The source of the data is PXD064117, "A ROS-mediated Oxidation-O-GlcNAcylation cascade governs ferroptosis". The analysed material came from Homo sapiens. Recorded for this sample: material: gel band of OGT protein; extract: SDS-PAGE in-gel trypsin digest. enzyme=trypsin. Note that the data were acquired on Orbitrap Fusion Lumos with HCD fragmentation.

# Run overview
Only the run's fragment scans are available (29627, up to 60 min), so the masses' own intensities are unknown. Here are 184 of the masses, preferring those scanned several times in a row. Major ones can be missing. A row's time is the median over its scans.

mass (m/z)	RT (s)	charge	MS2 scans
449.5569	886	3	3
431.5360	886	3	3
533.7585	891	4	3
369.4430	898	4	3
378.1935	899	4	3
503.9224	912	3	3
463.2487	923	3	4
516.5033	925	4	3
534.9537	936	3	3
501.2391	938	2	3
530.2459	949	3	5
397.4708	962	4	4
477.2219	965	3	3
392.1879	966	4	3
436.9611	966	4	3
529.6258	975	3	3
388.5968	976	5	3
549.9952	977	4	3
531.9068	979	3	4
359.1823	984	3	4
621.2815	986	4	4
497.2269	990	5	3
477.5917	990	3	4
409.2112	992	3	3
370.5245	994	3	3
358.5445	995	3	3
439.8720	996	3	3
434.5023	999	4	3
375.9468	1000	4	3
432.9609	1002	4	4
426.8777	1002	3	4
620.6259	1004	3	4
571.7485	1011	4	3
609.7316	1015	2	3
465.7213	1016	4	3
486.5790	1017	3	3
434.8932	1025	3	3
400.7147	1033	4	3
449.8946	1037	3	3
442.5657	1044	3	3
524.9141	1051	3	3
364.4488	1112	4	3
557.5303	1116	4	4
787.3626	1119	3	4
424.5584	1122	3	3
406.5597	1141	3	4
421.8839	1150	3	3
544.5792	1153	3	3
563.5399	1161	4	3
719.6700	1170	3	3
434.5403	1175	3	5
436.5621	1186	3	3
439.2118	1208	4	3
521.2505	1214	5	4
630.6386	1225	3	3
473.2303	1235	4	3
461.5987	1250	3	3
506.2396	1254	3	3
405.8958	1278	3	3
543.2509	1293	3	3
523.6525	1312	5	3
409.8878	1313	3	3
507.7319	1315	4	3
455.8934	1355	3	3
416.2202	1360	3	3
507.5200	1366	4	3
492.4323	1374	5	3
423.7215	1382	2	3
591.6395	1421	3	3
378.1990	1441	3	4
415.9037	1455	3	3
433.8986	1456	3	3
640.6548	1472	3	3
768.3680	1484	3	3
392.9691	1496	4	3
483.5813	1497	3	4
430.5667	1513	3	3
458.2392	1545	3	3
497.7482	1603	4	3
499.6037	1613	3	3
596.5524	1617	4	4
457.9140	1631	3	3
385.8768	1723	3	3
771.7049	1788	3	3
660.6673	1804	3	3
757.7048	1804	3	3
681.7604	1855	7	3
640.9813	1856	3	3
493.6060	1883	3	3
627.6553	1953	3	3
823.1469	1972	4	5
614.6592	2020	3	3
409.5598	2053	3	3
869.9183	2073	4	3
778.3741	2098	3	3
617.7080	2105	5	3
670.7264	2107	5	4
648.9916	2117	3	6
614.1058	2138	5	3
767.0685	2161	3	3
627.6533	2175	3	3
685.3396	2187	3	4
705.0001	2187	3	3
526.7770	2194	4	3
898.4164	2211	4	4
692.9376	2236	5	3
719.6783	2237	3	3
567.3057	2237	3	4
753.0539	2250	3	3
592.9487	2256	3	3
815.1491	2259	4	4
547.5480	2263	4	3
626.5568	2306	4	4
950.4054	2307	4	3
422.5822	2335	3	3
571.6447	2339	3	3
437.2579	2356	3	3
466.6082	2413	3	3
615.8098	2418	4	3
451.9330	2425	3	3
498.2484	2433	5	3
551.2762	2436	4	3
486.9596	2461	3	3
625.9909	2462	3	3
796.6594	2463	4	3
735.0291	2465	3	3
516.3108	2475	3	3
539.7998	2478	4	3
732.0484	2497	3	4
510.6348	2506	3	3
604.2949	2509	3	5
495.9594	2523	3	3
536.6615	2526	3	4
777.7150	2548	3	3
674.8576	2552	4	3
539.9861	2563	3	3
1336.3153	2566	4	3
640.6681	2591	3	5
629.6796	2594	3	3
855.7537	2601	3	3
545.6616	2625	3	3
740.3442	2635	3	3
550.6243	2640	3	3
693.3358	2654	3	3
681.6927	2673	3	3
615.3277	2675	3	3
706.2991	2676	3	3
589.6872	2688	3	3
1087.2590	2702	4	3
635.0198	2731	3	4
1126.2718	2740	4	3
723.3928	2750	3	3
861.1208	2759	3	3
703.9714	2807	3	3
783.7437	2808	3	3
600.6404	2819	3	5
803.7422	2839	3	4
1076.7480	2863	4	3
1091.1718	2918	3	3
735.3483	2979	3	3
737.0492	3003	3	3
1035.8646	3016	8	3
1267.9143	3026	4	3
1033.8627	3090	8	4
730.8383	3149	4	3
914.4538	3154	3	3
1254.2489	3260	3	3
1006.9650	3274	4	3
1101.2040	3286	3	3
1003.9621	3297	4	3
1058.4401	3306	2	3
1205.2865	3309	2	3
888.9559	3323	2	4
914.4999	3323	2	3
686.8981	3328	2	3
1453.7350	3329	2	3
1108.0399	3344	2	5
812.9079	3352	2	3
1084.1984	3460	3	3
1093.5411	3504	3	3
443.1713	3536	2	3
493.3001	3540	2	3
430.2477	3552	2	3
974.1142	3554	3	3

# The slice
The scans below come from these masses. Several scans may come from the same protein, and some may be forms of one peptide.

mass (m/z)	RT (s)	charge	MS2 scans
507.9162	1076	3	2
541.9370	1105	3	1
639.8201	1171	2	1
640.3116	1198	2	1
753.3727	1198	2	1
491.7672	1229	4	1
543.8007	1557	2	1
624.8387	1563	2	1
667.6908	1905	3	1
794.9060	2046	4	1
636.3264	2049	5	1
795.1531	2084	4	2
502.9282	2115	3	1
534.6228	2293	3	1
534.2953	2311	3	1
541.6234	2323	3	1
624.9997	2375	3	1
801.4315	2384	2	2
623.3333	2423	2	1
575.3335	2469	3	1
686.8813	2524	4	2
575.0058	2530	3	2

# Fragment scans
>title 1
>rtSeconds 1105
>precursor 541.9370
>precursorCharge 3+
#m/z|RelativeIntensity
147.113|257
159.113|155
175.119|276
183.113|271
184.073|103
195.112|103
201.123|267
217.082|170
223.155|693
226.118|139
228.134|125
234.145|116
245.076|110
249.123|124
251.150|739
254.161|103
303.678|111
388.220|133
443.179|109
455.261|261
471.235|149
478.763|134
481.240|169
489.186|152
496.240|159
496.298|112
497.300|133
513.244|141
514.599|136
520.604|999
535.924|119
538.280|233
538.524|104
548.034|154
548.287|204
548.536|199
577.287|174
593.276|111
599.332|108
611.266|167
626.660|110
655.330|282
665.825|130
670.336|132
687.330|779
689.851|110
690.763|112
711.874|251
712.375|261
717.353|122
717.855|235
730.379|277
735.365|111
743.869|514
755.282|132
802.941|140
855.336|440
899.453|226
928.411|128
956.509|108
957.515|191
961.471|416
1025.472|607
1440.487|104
Peaks accounted for:
520.60: p-64^3+
687.33: y11^2+
251.15: b2
223.16: a2
1025.47: y8
743.87: y12^2+
961.47: y8-64
655.33: y11-64^2+
175.12: y1
712.38: y12-64^2+ M+1
711.87: y12-64^2+
577.29: y9^2+
481.24: y8-64^2+
471.24: b4
513.24: y8^2+
670.34: y5
928.41: y7
735.37: y12-17^2+
599.33: b5
Best candidate: HLGYKPEEYKM[+15.9949]GR
P(correct): 99%

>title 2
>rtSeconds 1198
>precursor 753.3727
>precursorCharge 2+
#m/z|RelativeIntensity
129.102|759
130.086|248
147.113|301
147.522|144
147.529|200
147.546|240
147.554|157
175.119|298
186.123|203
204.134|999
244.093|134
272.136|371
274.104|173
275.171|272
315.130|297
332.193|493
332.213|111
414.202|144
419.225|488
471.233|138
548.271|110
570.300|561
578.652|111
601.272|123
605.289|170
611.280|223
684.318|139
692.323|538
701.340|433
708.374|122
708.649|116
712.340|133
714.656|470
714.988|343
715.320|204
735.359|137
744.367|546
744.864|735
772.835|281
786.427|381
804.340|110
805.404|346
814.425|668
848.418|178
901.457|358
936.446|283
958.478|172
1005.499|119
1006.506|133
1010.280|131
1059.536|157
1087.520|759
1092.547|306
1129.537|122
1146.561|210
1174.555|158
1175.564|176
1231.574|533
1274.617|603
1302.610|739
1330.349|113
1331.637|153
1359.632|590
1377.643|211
Peaks accounted for:
204.13: y2
1087.52: b10
129.10: y1-18
1302.61: b13
744.86: p-17^2+
814.43: b7
1274.62: a13
1359.63: b14
570.30: b5
744.37: p-18^2+
692.32: y8
1231.57: b12
332.19: y4
419.23: y5
701.34: b6
786.43: a7
272.14: b2
901.46: b8
805.40: y9
147.11: y1
315.13: DQA internal
936.45: y10
275.17: y3
130.09: y1-17
1146.56: a11
186.12: y2-18
1175.56: b11 M+1
274.10: SGE internal
958.48: b9
605.29: y7
1174.56: b11
1331.64: y14-18
684.32: b6-17
471.23: b4
244.09: DQ internal
548.27: y6
Best candidate: RDQAVMISGESGAGK
P(correct): 99%

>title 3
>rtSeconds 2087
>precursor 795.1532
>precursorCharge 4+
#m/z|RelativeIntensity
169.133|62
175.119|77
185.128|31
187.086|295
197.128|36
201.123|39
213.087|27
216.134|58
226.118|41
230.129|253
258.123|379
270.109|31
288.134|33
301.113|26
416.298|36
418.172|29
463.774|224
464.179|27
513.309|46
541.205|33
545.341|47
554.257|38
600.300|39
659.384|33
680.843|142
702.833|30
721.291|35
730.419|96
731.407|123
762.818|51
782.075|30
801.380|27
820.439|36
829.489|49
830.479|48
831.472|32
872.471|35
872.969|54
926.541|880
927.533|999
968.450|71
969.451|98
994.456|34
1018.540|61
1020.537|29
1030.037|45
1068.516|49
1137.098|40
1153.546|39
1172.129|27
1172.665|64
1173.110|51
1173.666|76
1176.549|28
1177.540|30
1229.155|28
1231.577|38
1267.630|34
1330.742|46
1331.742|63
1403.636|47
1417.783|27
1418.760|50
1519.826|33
Peaks accounted for:
926.54: y8
258.12: b2
230.13: a2
463.77: y8^2+
730.42: y6
175.12: y1
1173.67: y10 M+1
1172.67: y10
1331.74: y12 M+1
169.13: VP-28 internal
216.13: SK internal
872.97: y16^2+
829.49: y7
545.34: y4
513.31: y9^2+
1330.74: y12
1137.10: y21^2+
600.30: b11-18^2+
416.30: y3
197.13: VP internal
721.29: b6
994.46: b19-18^2+
541.21: b5-17
659.38: y5
185.13: LA internal
782.08: y22^3+
1229.16: y23^2+
464.18: EGNY internal
213.09: PD internal
1417.78: y13
301.11: EGN internal
Best candidate: AWEGNYLASKPDTPQ[+0.9840]TSGTFVPVANELKR
P(correct): 65%
Close rivals: another sequence or form - 35%

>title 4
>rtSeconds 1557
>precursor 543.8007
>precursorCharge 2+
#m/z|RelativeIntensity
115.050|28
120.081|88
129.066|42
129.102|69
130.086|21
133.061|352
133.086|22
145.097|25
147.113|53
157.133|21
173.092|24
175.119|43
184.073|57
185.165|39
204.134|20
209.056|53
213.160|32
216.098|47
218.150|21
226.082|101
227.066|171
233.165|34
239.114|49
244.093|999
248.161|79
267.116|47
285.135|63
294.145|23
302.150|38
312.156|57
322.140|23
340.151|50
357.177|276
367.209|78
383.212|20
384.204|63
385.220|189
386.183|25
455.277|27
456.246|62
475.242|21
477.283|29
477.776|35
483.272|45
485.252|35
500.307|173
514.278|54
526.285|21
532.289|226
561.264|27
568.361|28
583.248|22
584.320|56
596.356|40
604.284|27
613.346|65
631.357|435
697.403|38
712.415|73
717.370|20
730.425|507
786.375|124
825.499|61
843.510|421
Peaks accounted for:
244.09: b2
730.43: y6
631.36: y5
843.51: y7
357.18: b3
532.29: y4
385.22: y3
227.07: b2-17
226.08: b2-18
120.08: imm(F)
248.16: y2
367.21: y3-18
712.42: y6-18
129.10: y1-18
613.35: y5-18
384.20: VFH internal
285.14: FH internal
456.25: b4
825.50: y7-18
514.28: y4-18
147.11: y1
340.15: b3-17
239.11: HT internal
216.10: a2
483.27: VVFH internal
185.17: LV-28 internal
477.78: y8-17^2+
485.25: VFHT internal
213.16: LV internal
477.28: y8-18^2+
386.18: FHT internal
130.09: y1-17
Best candidate: DQLVVFHTK
P(correct): 99%

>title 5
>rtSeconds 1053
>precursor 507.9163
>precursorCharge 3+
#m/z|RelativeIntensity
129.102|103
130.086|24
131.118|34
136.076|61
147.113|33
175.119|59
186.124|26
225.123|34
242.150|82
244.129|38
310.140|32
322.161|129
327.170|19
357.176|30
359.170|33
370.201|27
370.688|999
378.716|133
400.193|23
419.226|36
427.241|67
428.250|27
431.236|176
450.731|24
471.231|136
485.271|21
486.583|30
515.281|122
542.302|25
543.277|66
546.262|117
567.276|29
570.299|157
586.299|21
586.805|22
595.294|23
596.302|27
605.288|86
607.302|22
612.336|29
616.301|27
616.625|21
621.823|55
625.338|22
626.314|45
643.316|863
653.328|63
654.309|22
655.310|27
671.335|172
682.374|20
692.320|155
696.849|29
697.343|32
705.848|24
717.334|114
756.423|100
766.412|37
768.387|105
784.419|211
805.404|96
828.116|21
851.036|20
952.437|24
Against scan 2, the neutral mass is about 16.00 Da heavier. The peaks in common include scan 2's b4, b5, y1, y5, y7, y8 and y9. Shifted by that mass: scan 2's b6 to 717.33, y10 to 952.44.
Peaks accounted for:
570.30: b5
692.32: y8
471.23: b4
717.33: b6
129.10: y1-18
805.40: y9
605.29: y7
419.23: y5
147.11: y1
359.17: b6^2+
486.58: p-64^3+
186.12: y2-18
542.30: a5
952.44: y10
130.09: y1-17
400.19: b3
Best candidate: RDQAVM[+15.9949]ISGESGAGK
P(correct): 99%

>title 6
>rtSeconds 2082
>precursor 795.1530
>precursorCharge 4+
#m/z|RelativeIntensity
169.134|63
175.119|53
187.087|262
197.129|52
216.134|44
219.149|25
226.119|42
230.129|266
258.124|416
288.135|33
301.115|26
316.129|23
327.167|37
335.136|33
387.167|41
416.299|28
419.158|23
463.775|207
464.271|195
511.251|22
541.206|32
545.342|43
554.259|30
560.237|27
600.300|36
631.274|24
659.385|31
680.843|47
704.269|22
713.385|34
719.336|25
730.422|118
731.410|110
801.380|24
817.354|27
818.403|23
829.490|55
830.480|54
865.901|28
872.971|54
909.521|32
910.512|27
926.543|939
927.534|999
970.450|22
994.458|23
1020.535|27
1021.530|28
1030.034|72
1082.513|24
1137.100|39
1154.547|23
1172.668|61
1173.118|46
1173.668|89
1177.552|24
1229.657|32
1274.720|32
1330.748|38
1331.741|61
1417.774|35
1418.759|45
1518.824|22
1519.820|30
Peaks accounted for:
927.53: y8
258.12: b2
230.13: a2
464.27: y8^2+
731.41: y6
1173.67: y10
169.13: VP-28 internal
1331.74: y12
830.48: y7
872.97: y16^2+
175.12: y1
197.13: VP internal
1418.76: y13
216.13: SK internal
545.34: y4
226.12: PQ internal
387.17: b3
1137.10: y21^2+
327.17: TPQ internal
600.30: b11-18^2+
335.14: GNY internal
288.14: WE-28 internal
541.21: b5-17
909.52: y8-18
1274.72: y11
1519.82: y14
416.30: y3
817.35: b7-17
910.51: y8-17
1020.54: y19-18^2+
301.12: EGN internal
316.13: WE internal
994.46: b19-17^2+
704.27: b6-17
Best candidate: AWEGNYLASKPDTPQTSGTFVPVAN[+0.9840]ELKR
P(correct): 70%
Close rivals: another sequence or form - 30%

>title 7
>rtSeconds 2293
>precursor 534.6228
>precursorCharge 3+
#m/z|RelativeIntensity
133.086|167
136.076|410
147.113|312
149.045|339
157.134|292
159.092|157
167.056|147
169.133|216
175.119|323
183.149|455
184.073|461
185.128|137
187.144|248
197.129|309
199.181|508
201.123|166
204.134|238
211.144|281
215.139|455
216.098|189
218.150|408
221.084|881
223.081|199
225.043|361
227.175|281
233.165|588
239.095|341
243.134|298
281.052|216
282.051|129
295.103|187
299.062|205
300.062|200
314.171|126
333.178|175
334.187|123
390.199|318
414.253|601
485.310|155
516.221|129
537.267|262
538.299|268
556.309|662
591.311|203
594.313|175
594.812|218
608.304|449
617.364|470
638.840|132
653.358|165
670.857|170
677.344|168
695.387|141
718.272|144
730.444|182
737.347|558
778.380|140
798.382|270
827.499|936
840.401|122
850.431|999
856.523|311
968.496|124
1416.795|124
Peaks accounted for:
850.43: y8
556.31: b5
737.35: y7
199.18: a2
608.30: y6
218.15: y2
390.20: y4
147.11: y1
227.18: b2
538.30: b5-18
537.27: y5
333.18: y3
201.12: y2-17
653.36: b6
314.17: LEA internal
Best candidate: LLQSNPVLEAFGN[+0.9840]AK
P(correct): 99%

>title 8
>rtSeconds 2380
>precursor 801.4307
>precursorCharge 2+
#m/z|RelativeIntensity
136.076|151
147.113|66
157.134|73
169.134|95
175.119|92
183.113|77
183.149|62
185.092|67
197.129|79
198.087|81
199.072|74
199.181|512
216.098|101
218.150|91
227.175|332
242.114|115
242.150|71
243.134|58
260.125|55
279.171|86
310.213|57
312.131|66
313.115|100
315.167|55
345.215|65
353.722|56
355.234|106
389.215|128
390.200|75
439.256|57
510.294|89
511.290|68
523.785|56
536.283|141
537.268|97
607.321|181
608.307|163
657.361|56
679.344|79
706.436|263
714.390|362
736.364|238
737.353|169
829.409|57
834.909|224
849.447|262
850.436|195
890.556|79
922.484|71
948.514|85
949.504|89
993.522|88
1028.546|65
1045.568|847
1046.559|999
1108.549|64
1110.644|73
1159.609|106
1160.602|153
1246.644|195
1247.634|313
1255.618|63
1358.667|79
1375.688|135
Same neutral mass as scan 7, in a different charge state. A modification may sit on another residue here, which would move the fragments between the two sites. Shared peaks include scan 7's b2, y1 and y2.
Peaks accounted for:
1045.57: y10
199.18: a2
227.18: b2
1247.63: y12
849.45: y8
736.36: y7
607.32: y6
1160.60: y11
536.28: y5
1375.69: y13
389.22: y4
355.23: b3
216.10: QS internal
169.13: PV-28 internal
218.15: y2
510.29: PVLEA internal
948.51: y9
198.09: QS-18 internal
1358.67: y13-17
679.34: y13-18^2+
197.13: PV internal
242.15: LQ internal
147.11: y1
1028.55: y10-17
243.13: LE internal
439.26: PVLE internal
310.21: PVL internal
657.36: PVLEAF internal
315.17: y3-17
Best candidate: LLQSN[+0.9840]PVLEAFGNAK
P(correct): 90%

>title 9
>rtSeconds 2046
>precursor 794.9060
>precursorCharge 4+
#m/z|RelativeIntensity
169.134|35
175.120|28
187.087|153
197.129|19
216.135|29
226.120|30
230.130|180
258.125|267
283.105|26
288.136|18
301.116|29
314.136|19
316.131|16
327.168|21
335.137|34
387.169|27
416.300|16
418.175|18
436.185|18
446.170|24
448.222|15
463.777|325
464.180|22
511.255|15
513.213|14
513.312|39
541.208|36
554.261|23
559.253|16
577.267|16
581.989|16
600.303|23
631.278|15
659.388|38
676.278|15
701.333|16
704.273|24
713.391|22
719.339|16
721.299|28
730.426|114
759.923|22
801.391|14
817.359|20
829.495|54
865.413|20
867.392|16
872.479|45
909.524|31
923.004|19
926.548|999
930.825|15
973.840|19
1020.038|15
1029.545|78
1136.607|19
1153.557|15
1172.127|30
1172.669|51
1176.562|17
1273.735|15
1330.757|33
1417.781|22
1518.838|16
Peaks accounted for:
926.55: y8
463.78: y8^2+
258.13: b2
230.13: a2
730.43: y6
829.50: y7
872.48: y16^2+
513.31: y9^2+
659.39: y5
541.21: b5-17
169.13: VP-28 internal
335.14: GNY internal
1330.76: y12
909.52: y8-17
226.12: PQ internal
1172.13: y22^2+
301.12: EGN internal
216.14: SK internal
721.30: b6
175.12: y1
387.17: b3
283.11: EGN-18 internal
704.27: b6-17
600.30: b11-18^2+
1417.78: y13
464.18: EGNY internal
759.92: y14^2+
327.17: TPQ internal
817.36: b7-17
973.84: y27^3+
197.13: VP internal
1136.61: y21^2+
314.14: PDT internal
923.00: y17^2+
288.14: WE-28 internal
416.30: y3
316.13: WE internal
1518.84: y14
581.99: y16^3+
511.26: PVANE internal
1273.74: y11
930.83: y26^3+
1020.04: y19-18^2+
448.22: GNYL internal
Best candidate: AWEGNYLASKPDTPQTSGTFVPVANELKR
P(correct): 99%

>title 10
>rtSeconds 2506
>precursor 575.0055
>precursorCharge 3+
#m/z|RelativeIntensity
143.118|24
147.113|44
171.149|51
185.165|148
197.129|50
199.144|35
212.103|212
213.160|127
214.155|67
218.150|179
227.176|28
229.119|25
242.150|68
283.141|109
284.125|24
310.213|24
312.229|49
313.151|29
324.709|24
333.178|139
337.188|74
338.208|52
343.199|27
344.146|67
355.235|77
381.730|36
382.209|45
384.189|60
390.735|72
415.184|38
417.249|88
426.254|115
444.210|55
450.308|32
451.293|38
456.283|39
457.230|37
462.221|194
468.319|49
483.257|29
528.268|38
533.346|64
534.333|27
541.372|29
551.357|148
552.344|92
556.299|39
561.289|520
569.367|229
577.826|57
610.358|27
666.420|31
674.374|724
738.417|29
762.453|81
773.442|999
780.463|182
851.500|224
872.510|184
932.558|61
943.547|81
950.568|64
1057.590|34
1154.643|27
Peaks accounted for:
773.44: y7
674.37: y6
561.29: y5
569.37: b5
851.50: b8
212.10: PN internal
462.22: y4
872.51: y8
780.46: b7
218.15: y2
551.36: b5-18
185.17: VI-28 internal
333.18: y3
213.16: VI internal
283.14: PNA internal
552.34: b5-17
943.55: y9
762.45: b7-18
355.24: b3
242.15: b2
214.16: a2
344.15: VED internal
950.57: b9
932.56: b9-18
384.19: TPNA internal
577.83: y11^2+
444.21: y4-18
338.21: b3-17
171.15: VV-28 internal
468.32: b4
312.23: VVI internal
382.21: PNAV internal
147.11: y1
451.29: b4-17
415.18: VEDA internal
457.23: IVED internal
199.14: VV internal
1057.59: y10
450.31: b4-18
666.42: b6
541.37: a5
313.15: TPN internal
227.18: LL internal
1154.64: y11
229.12: VE internal
Best candidate: QLLLTPNAVVIVEDAK
P(correct): 99%

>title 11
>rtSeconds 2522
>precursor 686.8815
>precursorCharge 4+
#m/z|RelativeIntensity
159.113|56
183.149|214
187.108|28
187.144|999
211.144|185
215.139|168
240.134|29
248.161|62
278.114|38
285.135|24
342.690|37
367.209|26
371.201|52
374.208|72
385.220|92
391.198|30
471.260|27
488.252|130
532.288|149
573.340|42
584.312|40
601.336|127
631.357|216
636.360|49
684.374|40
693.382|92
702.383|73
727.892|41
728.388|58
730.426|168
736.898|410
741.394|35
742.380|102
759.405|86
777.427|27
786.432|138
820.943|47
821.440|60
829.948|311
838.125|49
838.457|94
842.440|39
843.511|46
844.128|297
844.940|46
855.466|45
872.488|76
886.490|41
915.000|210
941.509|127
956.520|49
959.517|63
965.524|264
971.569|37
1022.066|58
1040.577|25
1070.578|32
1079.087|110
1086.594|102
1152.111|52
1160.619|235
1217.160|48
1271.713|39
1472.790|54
Against scan 4, the neutral mass is about 1657.91 Da heavier. Recurring here: scan 4's y2, y3, y4, y5, y6 and y7.
Peaks accounted for:
187.14: a2
736.90: y13^2+
844.13: y23^3+
965.52: y18^2+
1160.62: y21^2+
631.36: y5
183.15: IP-28 internal
915.00: y17^2+
211.14: IP internal
730.43: y6
215.14: b2
532.29: y4
786.43: y14^2+
488.25: PLYN internal
601.34: PLYNL internal
1079.09: y20^2+
1086.59: y9
693.38: y12^2+
385.22: y3
702.38: b6
374.21: PLY internal
248.16: y2
821.44: b16-17^2+
1022.07: y19^2+
728.39: y13-17^2+
159.11: SV-28 internal
1472.79: y13
1152.11: y21-17^2+
636.36: y11^2+
1217.16: y22^2+
843.51: y7
886.49: y16^2+
727.89: y13-18^2+
684.37: b6-18
1271.71: y11
278.11: YN internal
971.57: y8
1070.58: y20-17^2+
391.20: LYN internal
187.11: SV internal
777.43: y14-18^2+
367.21: y3-18
285.14: FH internal
Best candidate: TIPLYNLTGLSVSNGKDQLVVFHTK
P(correct): 99%

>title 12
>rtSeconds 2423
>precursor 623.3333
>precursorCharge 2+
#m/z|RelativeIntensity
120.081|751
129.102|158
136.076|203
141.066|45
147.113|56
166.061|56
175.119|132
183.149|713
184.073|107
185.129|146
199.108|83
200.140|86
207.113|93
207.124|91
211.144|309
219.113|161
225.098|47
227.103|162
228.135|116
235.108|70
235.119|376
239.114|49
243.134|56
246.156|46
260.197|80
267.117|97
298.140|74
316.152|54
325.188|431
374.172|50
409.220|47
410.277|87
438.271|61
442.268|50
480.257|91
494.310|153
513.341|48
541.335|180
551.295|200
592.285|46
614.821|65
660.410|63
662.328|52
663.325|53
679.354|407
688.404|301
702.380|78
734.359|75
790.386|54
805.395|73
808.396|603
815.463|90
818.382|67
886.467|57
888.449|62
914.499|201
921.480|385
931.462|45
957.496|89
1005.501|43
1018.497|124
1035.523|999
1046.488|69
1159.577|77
Peaks accounted for:
1035.52: y9
183.15: a2
808.40: y7
325.19: b3
679.35: y6
921.48: y8
211.14: b2
136.08: imm(Y)
551.30: y5
175.12: y1
1018.50: y9-17
228.14: LN internal
207.11: AY-28 internal
480.26: y4
410.28: a4
200.14: LN-28 internal
235.11: AY internal
614.82: p-17^2+
438.27: b4
243.13: LE internal
790.39: y7-18
662.33: y6-17
409.22: y3
246.16: y2
Best candidate: PLNLEQAAYAR
P(correct): 99%

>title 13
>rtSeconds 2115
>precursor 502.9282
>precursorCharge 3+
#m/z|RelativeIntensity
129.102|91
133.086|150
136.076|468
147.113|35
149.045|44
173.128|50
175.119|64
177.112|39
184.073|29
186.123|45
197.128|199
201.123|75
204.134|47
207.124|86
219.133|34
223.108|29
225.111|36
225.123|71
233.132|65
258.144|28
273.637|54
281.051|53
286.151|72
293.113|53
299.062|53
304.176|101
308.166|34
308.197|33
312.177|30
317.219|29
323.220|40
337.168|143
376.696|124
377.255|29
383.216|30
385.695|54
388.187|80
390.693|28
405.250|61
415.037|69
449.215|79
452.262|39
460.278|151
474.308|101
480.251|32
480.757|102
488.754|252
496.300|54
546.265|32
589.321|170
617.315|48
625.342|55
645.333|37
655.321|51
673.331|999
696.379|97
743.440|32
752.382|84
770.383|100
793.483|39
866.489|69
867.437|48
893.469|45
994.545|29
Peaks accounted for:
376.70: y6^2+
696.38: y12^2+
129.10: y1-18
752.38: y6
147.11: y1
312.18: y5^2+
Best candidate: DENIVIAEDFTIK
P(correct): 55%
Close rivals: another sequence or form - 45%

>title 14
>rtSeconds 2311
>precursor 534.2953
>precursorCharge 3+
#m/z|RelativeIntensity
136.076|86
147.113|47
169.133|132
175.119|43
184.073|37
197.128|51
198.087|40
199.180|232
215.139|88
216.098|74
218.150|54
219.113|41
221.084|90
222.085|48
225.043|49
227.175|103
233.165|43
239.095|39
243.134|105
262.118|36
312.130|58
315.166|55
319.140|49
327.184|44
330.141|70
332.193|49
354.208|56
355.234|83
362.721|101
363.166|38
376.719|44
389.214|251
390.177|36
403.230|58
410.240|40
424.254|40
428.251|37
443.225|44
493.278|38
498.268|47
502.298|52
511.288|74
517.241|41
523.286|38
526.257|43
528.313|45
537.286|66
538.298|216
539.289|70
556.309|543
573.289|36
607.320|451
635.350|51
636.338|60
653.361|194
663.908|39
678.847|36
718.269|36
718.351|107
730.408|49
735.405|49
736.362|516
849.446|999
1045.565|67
Against scan 7, this peptide measures about 0.98 Da lighter. The peaks in common include that scan's b2, b5, b6, y1 and y2. Shifted by that mass: scan 7's y3 to 332.19, y4 to 389.21, y6 to 607.32, y7 to 736.36, y8 to 849.45.
Peaks accounted for:
849.45: y8
556.31: b5
736.36: y7
607.32: y6
389.21: y4
199.18: a2
538.30: b5-18
653.36: b6
169.13: PV-28 internal
718.35: y7-18
243.13: LE internal
227.18: b2
215.14: LE-28 internal
355.23: b3
216.10: QS internal
330.14: QSN internal
1045.57: y10
636.34: b6-17
312.13: QSN-18 internal
315.17: y3-17
218.15: y2
197.13: PV internal
635.35: b6-18
332.19: y3
735.41: b7-17
319.14: FGN internal
147.11: y1
528.31: a5
443.23: LQSN internal
219.11: AF internal
424.25: b4-18
198.09: QS-18 internal
523.29: y10^2+
390.18: AFGN internal
678.85: y13-18^2+
Best candidate: LLQSNPVLEAFGNAK
P(correct): 99%

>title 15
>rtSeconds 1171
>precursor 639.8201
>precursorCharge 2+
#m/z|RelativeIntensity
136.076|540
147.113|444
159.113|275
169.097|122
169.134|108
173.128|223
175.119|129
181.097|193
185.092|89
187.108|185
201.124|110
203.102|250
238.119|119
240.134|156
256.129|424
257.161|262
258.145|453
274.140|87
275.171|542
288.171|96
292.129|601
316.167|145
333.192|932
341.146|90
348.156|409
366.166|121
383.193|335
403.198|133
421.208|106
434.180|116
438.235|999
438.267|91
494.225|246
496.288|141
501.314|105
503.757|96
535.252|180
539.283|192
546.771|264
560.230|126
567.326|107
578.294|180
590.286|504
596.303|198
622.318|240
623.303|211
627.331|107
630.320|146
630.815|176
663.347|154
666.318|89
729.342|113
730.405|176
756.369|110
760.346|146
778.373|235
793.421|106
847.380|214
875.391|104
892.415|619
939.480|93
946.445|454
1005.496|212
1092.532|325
Peaks accounted for:
333.19: y2
892.42: y7
590.29: y10^2+
946.45: b9
147.11: y1
256.13: b3-18
1092.53: y9
159.11: a2
546.77: y9^2+
778.37: y6
1005.50: y8
187.11: b2
535.25: y4
630.82: p-18^2+
663.35: y5
316.17: y2-17
169.10: b2-18
875.39: y7-17
274.14: b3
Best candidate: VSSINDKSDWK
P(correct): 99%

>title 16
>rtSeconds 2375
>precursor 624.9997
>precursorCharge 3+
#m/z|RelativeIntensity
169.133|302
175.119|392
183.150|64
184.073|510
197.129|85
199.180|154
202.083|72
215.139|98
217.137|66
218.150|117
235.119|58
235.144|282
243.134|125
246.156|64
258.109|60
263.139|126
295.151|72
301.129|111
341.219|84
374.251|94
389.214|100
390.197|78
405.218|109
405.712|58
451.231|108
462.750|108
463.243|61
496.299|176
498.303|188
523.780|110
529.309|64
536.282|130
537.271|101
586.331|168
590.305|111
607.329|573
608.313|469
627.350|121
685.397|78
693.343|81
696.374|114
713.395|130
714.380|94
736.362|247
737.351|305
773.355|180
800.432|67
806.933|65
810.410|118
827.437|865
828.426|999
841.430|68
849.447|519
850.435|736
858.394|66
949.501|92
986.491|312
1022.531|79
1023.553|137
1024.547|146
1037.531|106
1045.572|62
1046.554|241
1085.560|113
Peaks accounted for:
828.43: b15^2+
827.44: b7
850.44: y8
184.07: SN-18 internal
608.31: y6
737.35: y7
169.13: PV-28 internal
1046.55: y10
498.30: b4
1024.55: b9 M+1
1023.55: b9
713.40: b6
243.13: LE internal
810.41: b7-17
218.15: y2
696.37: b6-17
523.78: y10^2+
405.22: b7-18^2+
462.75: b8^2+
537.27: y5
215.14: LE-28 internal
949.50: y9
197.13: PV internal
685.40: a6
390.20: y4
202.08: SN internal
405.71: b7-17^2+
Best candidate: DRLLQSNPVLEAFGN[+0.9840]AK
P(correct): 45%
Close rivals: DRLLQ[+0.9840]SNPVLEAFGNAK - 30%; another sequence or form - 25%
Localization is not certain.

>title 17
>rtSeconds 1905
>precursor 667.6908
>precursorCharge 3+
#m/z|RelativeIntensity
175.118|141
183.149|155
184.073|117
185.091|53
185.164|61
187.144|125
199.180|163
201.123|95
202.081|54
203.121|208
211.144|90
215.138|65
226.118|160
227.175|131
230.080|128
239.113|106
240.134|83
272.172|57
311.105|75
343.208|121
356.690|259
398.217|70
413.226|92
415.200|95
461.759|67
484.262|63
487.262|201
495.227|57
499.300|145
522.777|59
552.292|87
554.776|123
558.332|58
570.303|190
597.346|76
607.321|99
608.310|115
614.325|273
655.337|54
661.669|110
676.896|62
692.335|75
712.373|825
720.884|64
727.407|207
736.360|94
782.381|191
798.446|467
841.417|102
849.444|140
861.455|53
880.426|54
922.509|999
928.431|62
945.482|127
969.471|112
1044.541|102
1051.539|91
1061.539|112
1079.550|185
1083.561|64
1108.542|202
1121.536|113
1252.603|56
Peaks accounted for:
922.51: y8
712.37: y6
356.69: y6^2+
487.26: y4
782.38: b7
570.30: b5
1079.55: b10
175.12: y1
1061.54: b10-18
552.29: b5-18
398.22: b3
461.76: y8^2+
861.46: b16-18^2+
Best candidate: IFHTAPDPSIPLPQPQSR
P(correct): 90%

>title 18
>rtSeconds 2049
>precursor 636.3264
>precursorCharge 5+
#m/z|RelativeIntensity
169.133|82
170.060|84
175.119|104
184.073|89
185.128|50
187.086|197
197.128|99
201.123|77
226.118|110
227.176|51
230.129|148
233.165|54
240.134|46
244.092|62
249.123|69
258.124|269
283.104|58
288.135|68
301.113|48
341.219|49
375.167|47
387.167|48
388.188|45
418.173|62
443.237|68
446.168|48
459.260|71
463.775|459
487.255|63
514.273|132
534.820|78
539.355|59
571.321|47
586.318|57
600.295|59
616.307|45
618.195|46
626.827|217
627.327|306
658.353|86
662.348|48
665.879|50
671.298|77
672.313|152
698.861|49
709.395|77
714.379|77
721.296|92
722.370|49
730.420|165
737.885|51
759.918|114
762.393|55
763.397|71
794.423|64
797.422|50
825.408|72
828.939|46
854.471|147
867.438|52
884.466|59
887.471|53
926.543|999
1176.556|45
Peaks accounted for:
926.54: y8
463.78: y8^2+
258.12: b2
730.42: y6
230.13: a2
759.92: y14^2+
175.12: y1
721.30: b6
709.40: y13^2+
600.30: b11-18^2+
283.10: EGN-18 internal
665.88: y12^2+
387.17: b3
301.11: EGN internal
Best candidate: AWEGNYLASKPDTPQTSGTFVPVANELKR picked at isotope +1
P(correct): 90%

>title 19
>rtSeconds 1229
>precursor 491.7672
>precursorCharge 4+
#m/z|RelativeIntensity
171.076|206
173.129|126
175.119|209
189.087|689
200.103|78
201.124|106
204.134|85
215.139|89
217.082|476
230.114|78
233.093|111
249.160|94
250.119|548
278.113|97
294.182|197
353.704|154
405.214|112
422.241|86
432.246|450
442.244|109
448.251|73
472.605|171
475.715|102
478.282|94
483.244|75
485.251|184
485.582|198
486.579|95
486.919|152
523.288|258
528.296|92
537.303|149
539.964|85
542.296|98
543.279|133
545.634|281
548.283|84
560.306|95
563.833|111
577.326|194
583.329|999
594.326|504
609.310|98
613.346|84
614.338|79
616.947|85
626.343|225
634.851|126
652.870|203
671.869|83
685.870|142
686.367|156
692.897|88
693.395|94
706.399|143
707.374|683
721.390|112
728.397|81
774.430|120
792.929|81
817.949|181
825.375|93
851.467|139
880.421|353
Peaks accounted for:
583.33: y15^3+
189.09: a2
594.33: y5
217.08: b2
545.63: y14^3+
523.29: y4
626.34: y16^3+
652.87: y11^2+
294.18: y2
817.95: y14^2+
686.37: b12^2+ M+1
685.87: b12^2+
173.13: LS-28 internal
774.43: y13^2+
721.39: b13^2+
405.21: y3-17
201.12: LS internal
478.28: y12^3+
693.40: y6
422.24: y3
230.11: TQ internal
Best candidate: SELSDKKRPETVATQFK
P(correct): 99%

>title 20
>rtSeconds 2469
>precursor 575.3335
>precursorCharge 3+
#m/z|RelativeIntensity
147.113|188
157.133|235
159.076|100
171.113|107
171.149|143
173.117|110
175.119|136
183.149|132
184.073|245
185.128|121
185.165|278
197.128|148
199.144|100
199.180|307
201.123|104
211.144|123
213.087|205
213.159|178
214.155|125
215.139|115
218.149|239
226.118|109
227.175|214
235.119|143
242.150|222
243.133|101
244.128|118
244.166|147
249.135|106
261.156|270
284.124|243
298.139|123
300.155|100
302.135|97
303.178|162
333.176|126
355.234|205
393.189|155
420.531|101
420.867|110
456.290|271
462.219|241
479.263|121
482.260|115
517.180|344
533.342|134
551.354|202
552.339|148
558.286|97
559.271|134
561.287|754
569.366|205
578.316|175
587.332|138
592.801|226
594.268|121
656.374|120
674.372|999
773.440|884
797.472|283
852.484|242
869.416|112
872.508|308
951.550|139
Against scan 10, this peptide measures about 0.98 Da heavier. Recurring here: scan 10's y1, y2, y3, y4, y5, y6, y7 and y8. Shifted by that mass, divided by the ion's charge: that scan's b8 to 852.48, b9 to 951.55, y11^2+ to 578.32.
Peaks accounted for:
674.37: y6
773.44: y7
561.29: y5
872.51: y8
199.18: LL-28 internal
185.17: VI-28 internal
284.12: PN[+0.9840]A internal
852.48: b8
462.22: y4
218.15: y2
242.15: b2
227.18: LL internal
355.23: b3
213.09: PN[+0.9840] internal
569.37: b5
551.35: b5-18
147.11: y1
213.16: VI internal
578.32: y11^2+
197.13: LT-18 internal
552.34: b5-17
171.15: VV-28 internal
951.55: b9
333.18: y3
214.16: a2
215.14: LT internal
482.26: PN[+0.9840]AVV internal
171.11: AV internal
201.12: y2-17
199.14: VV internal
Best candidate: QLLLTPN[+0.9840]AVVIVEDAK
P(correct): 95%

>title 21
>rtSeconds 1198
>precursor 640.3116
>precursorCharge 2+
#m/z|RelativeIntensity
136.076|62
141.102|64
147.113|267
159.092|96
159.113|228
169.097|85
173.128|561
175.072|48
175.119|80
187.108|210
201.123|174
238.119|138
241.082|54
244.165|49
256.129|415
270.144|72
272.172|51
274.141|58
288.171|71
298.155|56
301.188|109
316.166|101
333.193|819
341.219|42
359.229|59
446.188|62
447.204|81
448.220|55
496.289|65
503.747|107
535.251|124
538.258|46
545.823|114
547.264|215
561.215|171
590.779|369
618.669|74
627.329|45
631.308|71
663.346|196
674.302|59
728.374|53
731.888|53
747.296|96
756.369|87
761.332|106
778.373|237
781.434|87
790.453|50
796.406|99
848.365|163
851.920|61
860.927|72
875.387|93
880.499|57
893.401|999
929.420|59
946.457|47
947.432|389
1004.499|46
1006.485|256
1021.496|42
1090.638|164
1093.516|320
Relative to scan 15, the neutral mass is about 0.98 Da heavier. Recurring here: that scan's b2, b3, y1, y2, y4, y5 and y6. Moved by the same mass, divided by the ion's charge: scan 15's b9 to 947.43, y7 to 893.40, y8 to 1006.49, y9 to 1093.52, y9^2+ to 547.26.
Peaks accounted for:
893.40: y7
333.19: y2
173.13: SI-28 internal
256.13: b3-18
947.43: b9
590.78: y10^2+
1093.52: y9
147.11: y1
1006.49: y8
778.37: y6
159.11: a2
547.26: y9^2+
187.11: b2
663.35: y5
201.12: SI internal
535.25: y4
503.75: y8^2+
316.17: y2-17
159.09: imm(W)
875.39: y7-18
169.10: b2-18
447.20: y7^2+
631.31: p-18^2+
446.19: N[+0.9840]DKS internal
929.42: b9-18
274.14: b3
448.22: y3
175.07: SS internal
538.26: y9-18^2+
Best candidate: VSSIN[+0.9840]DKSDWK
P(correct): 99%

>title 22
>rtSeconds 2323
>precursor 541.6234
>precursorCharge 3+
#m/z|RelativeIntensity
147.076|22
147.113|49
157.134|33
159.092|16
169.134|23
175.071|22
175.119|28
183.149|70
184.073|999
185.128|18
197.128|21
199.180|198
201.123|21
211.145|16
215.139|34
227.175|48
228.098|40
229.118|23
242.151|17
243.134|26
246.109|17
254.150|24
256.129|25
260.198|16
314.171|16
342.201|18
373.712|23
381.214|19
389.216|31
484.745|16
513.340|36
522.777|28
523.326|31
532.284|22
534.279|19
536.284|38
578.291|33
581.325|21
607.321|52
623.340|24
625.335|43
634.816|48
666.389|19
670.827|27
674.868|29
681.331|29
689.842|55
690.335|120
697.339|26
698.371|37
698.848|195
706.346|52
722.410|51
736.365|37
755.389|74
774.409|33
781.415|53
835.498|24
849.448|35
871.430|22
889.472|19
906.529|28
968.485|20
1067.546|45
Peaks accounted for: no assignments
Best candidate: unassigned

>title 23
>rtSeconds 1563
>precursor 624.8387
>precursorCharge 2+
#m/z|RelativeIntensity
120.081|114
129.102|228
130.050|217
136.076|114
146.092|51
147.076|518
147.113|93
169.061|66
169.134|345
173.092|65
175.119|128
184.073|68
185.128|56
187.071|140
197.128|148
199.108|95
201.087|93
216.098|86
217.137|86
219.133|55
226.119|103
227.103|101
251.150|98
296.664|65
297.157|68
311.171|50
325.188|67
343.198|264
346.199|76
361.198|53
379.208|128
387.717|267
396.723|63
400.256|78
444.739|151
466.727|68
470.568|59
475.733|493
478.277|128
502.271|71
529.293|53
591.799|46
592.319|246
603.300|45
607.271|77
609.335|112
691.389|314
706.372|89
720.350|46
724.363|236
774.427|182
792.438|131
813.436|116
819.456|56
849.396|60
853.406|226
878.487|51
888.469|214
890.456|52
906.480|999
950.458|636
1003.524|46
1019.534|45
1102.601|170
Peaks accounted for:
906.48: b8
147.08: y1
169.13: PV-28 internal
691.39: b6
387.72: b7-18^2+
343.20: y3
592.32: b5
130.05: y1-17
888.47: b8-18
774.43: b7-18
1102.60: b10
444.74: b8-18^2+
197.13: PV internal
792.44: b7
379.21: b3
478.28: b4
251.15: b2
216.10: TN internal
346.20: b6^2+
502.27: b9^2+
325.19: y3-18
296.66: b5^2+
396.72: b7^2+
361.20: b3-18
878.49: a8
311.17: NPV internal
1003.52: b9
Best candidate: HLQVNVTNPVQ
P(correct): 99%

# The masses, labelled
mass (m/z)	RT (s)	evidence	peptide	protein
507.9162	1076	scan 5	RDQAVM[+15.9949]ISGESGAGK	MYO1C
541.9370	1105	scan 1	HLGYKPEEYKM[+15.9949]GR	MYO1C
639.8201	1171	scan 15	VSSINDKSDWK	MYO1C
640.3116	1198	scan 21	VSSIN[+0.9840]DKSDWK	MYO1C
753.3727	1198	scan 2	RDQAVMISGESGAGK	MYO1C
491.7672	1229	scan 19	SELSDKKRPETVATQFK	MYO1C
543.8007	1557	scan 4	DQLVVFHTK	MYO1D
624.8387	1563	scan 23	HLQVNVTNPVQ	MYO1D
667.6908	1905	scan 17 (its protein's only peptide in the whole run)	IFHTAPDPSIPLPQPQSR	ARHGAP42 (rests on one peptide)
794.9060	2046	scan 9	AWEGNYLASKPDTPQTSGTFVPVANELKR	MYO1D
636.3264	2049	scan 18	AWEGNYLASKPDTPQTSGTFVPVANELKR picked at isotope +1	MYO1D
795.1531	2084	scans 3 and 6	AWEGNYLASKPDTPQTSGTFVPVAN[+0.9840]ELKR (uncertain)	MYO1D, if the peptide is right
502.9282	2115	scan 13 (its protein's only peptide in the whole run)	DENIVIAEDFTIK (uncertain)	PASK, if the peptide is right (rests on one peptide)
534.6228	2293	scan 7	LLQSNPVLEAFGN[+0.9840]AK	MYO1C (or a close relative)
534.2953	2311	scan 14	LLQSNPVLEAFGNAK	MYO1C (or a close relative)
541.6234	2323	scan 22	unlabelled	-
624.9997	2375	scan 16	DRLLQSNPVLEAFGN[+0.9840]AK (only a guess)	MYO1C, if the peptide is right
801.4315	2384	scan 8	LLQSN[+0.9840]PVLEAFGNAK	MYO1C (or a close relative)
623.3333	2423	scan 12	PLNLEQAAYAR	MYO1C
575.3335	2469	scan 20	QLLLTPN[+0.9840]AVVIVEDAK	MYO1C
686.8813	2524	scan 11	TIPLYNLTGLSVSNGKDQLVVFHTK	MYO1D
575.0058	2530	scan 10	QLLLTPNAVVIVEDAK	MYO1C

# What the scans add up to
- Scans 1, 2, 5, 7, 8, 10, 12, 14, 15, 19, 20 and 21: 7 peptides of Unconventional myosin-Ic (MYO1C, O00159). These scans cover residues 132-146, 174-188, 275-285, 368-378, 589-605, 700-712 and 939-954 of its 1063 residues. 1 of the peptides could also come from a close relative. Scan 16 may belong here too.
- Scans 4, 9, 11, 18 and 23: 4 peptides of Unconventional myosin-Id (MYO1D, O94832). These scans cover residues 822-850, 898-922 and 959-969 of its 1006 residues. Scans 3 and 6 may belong here too.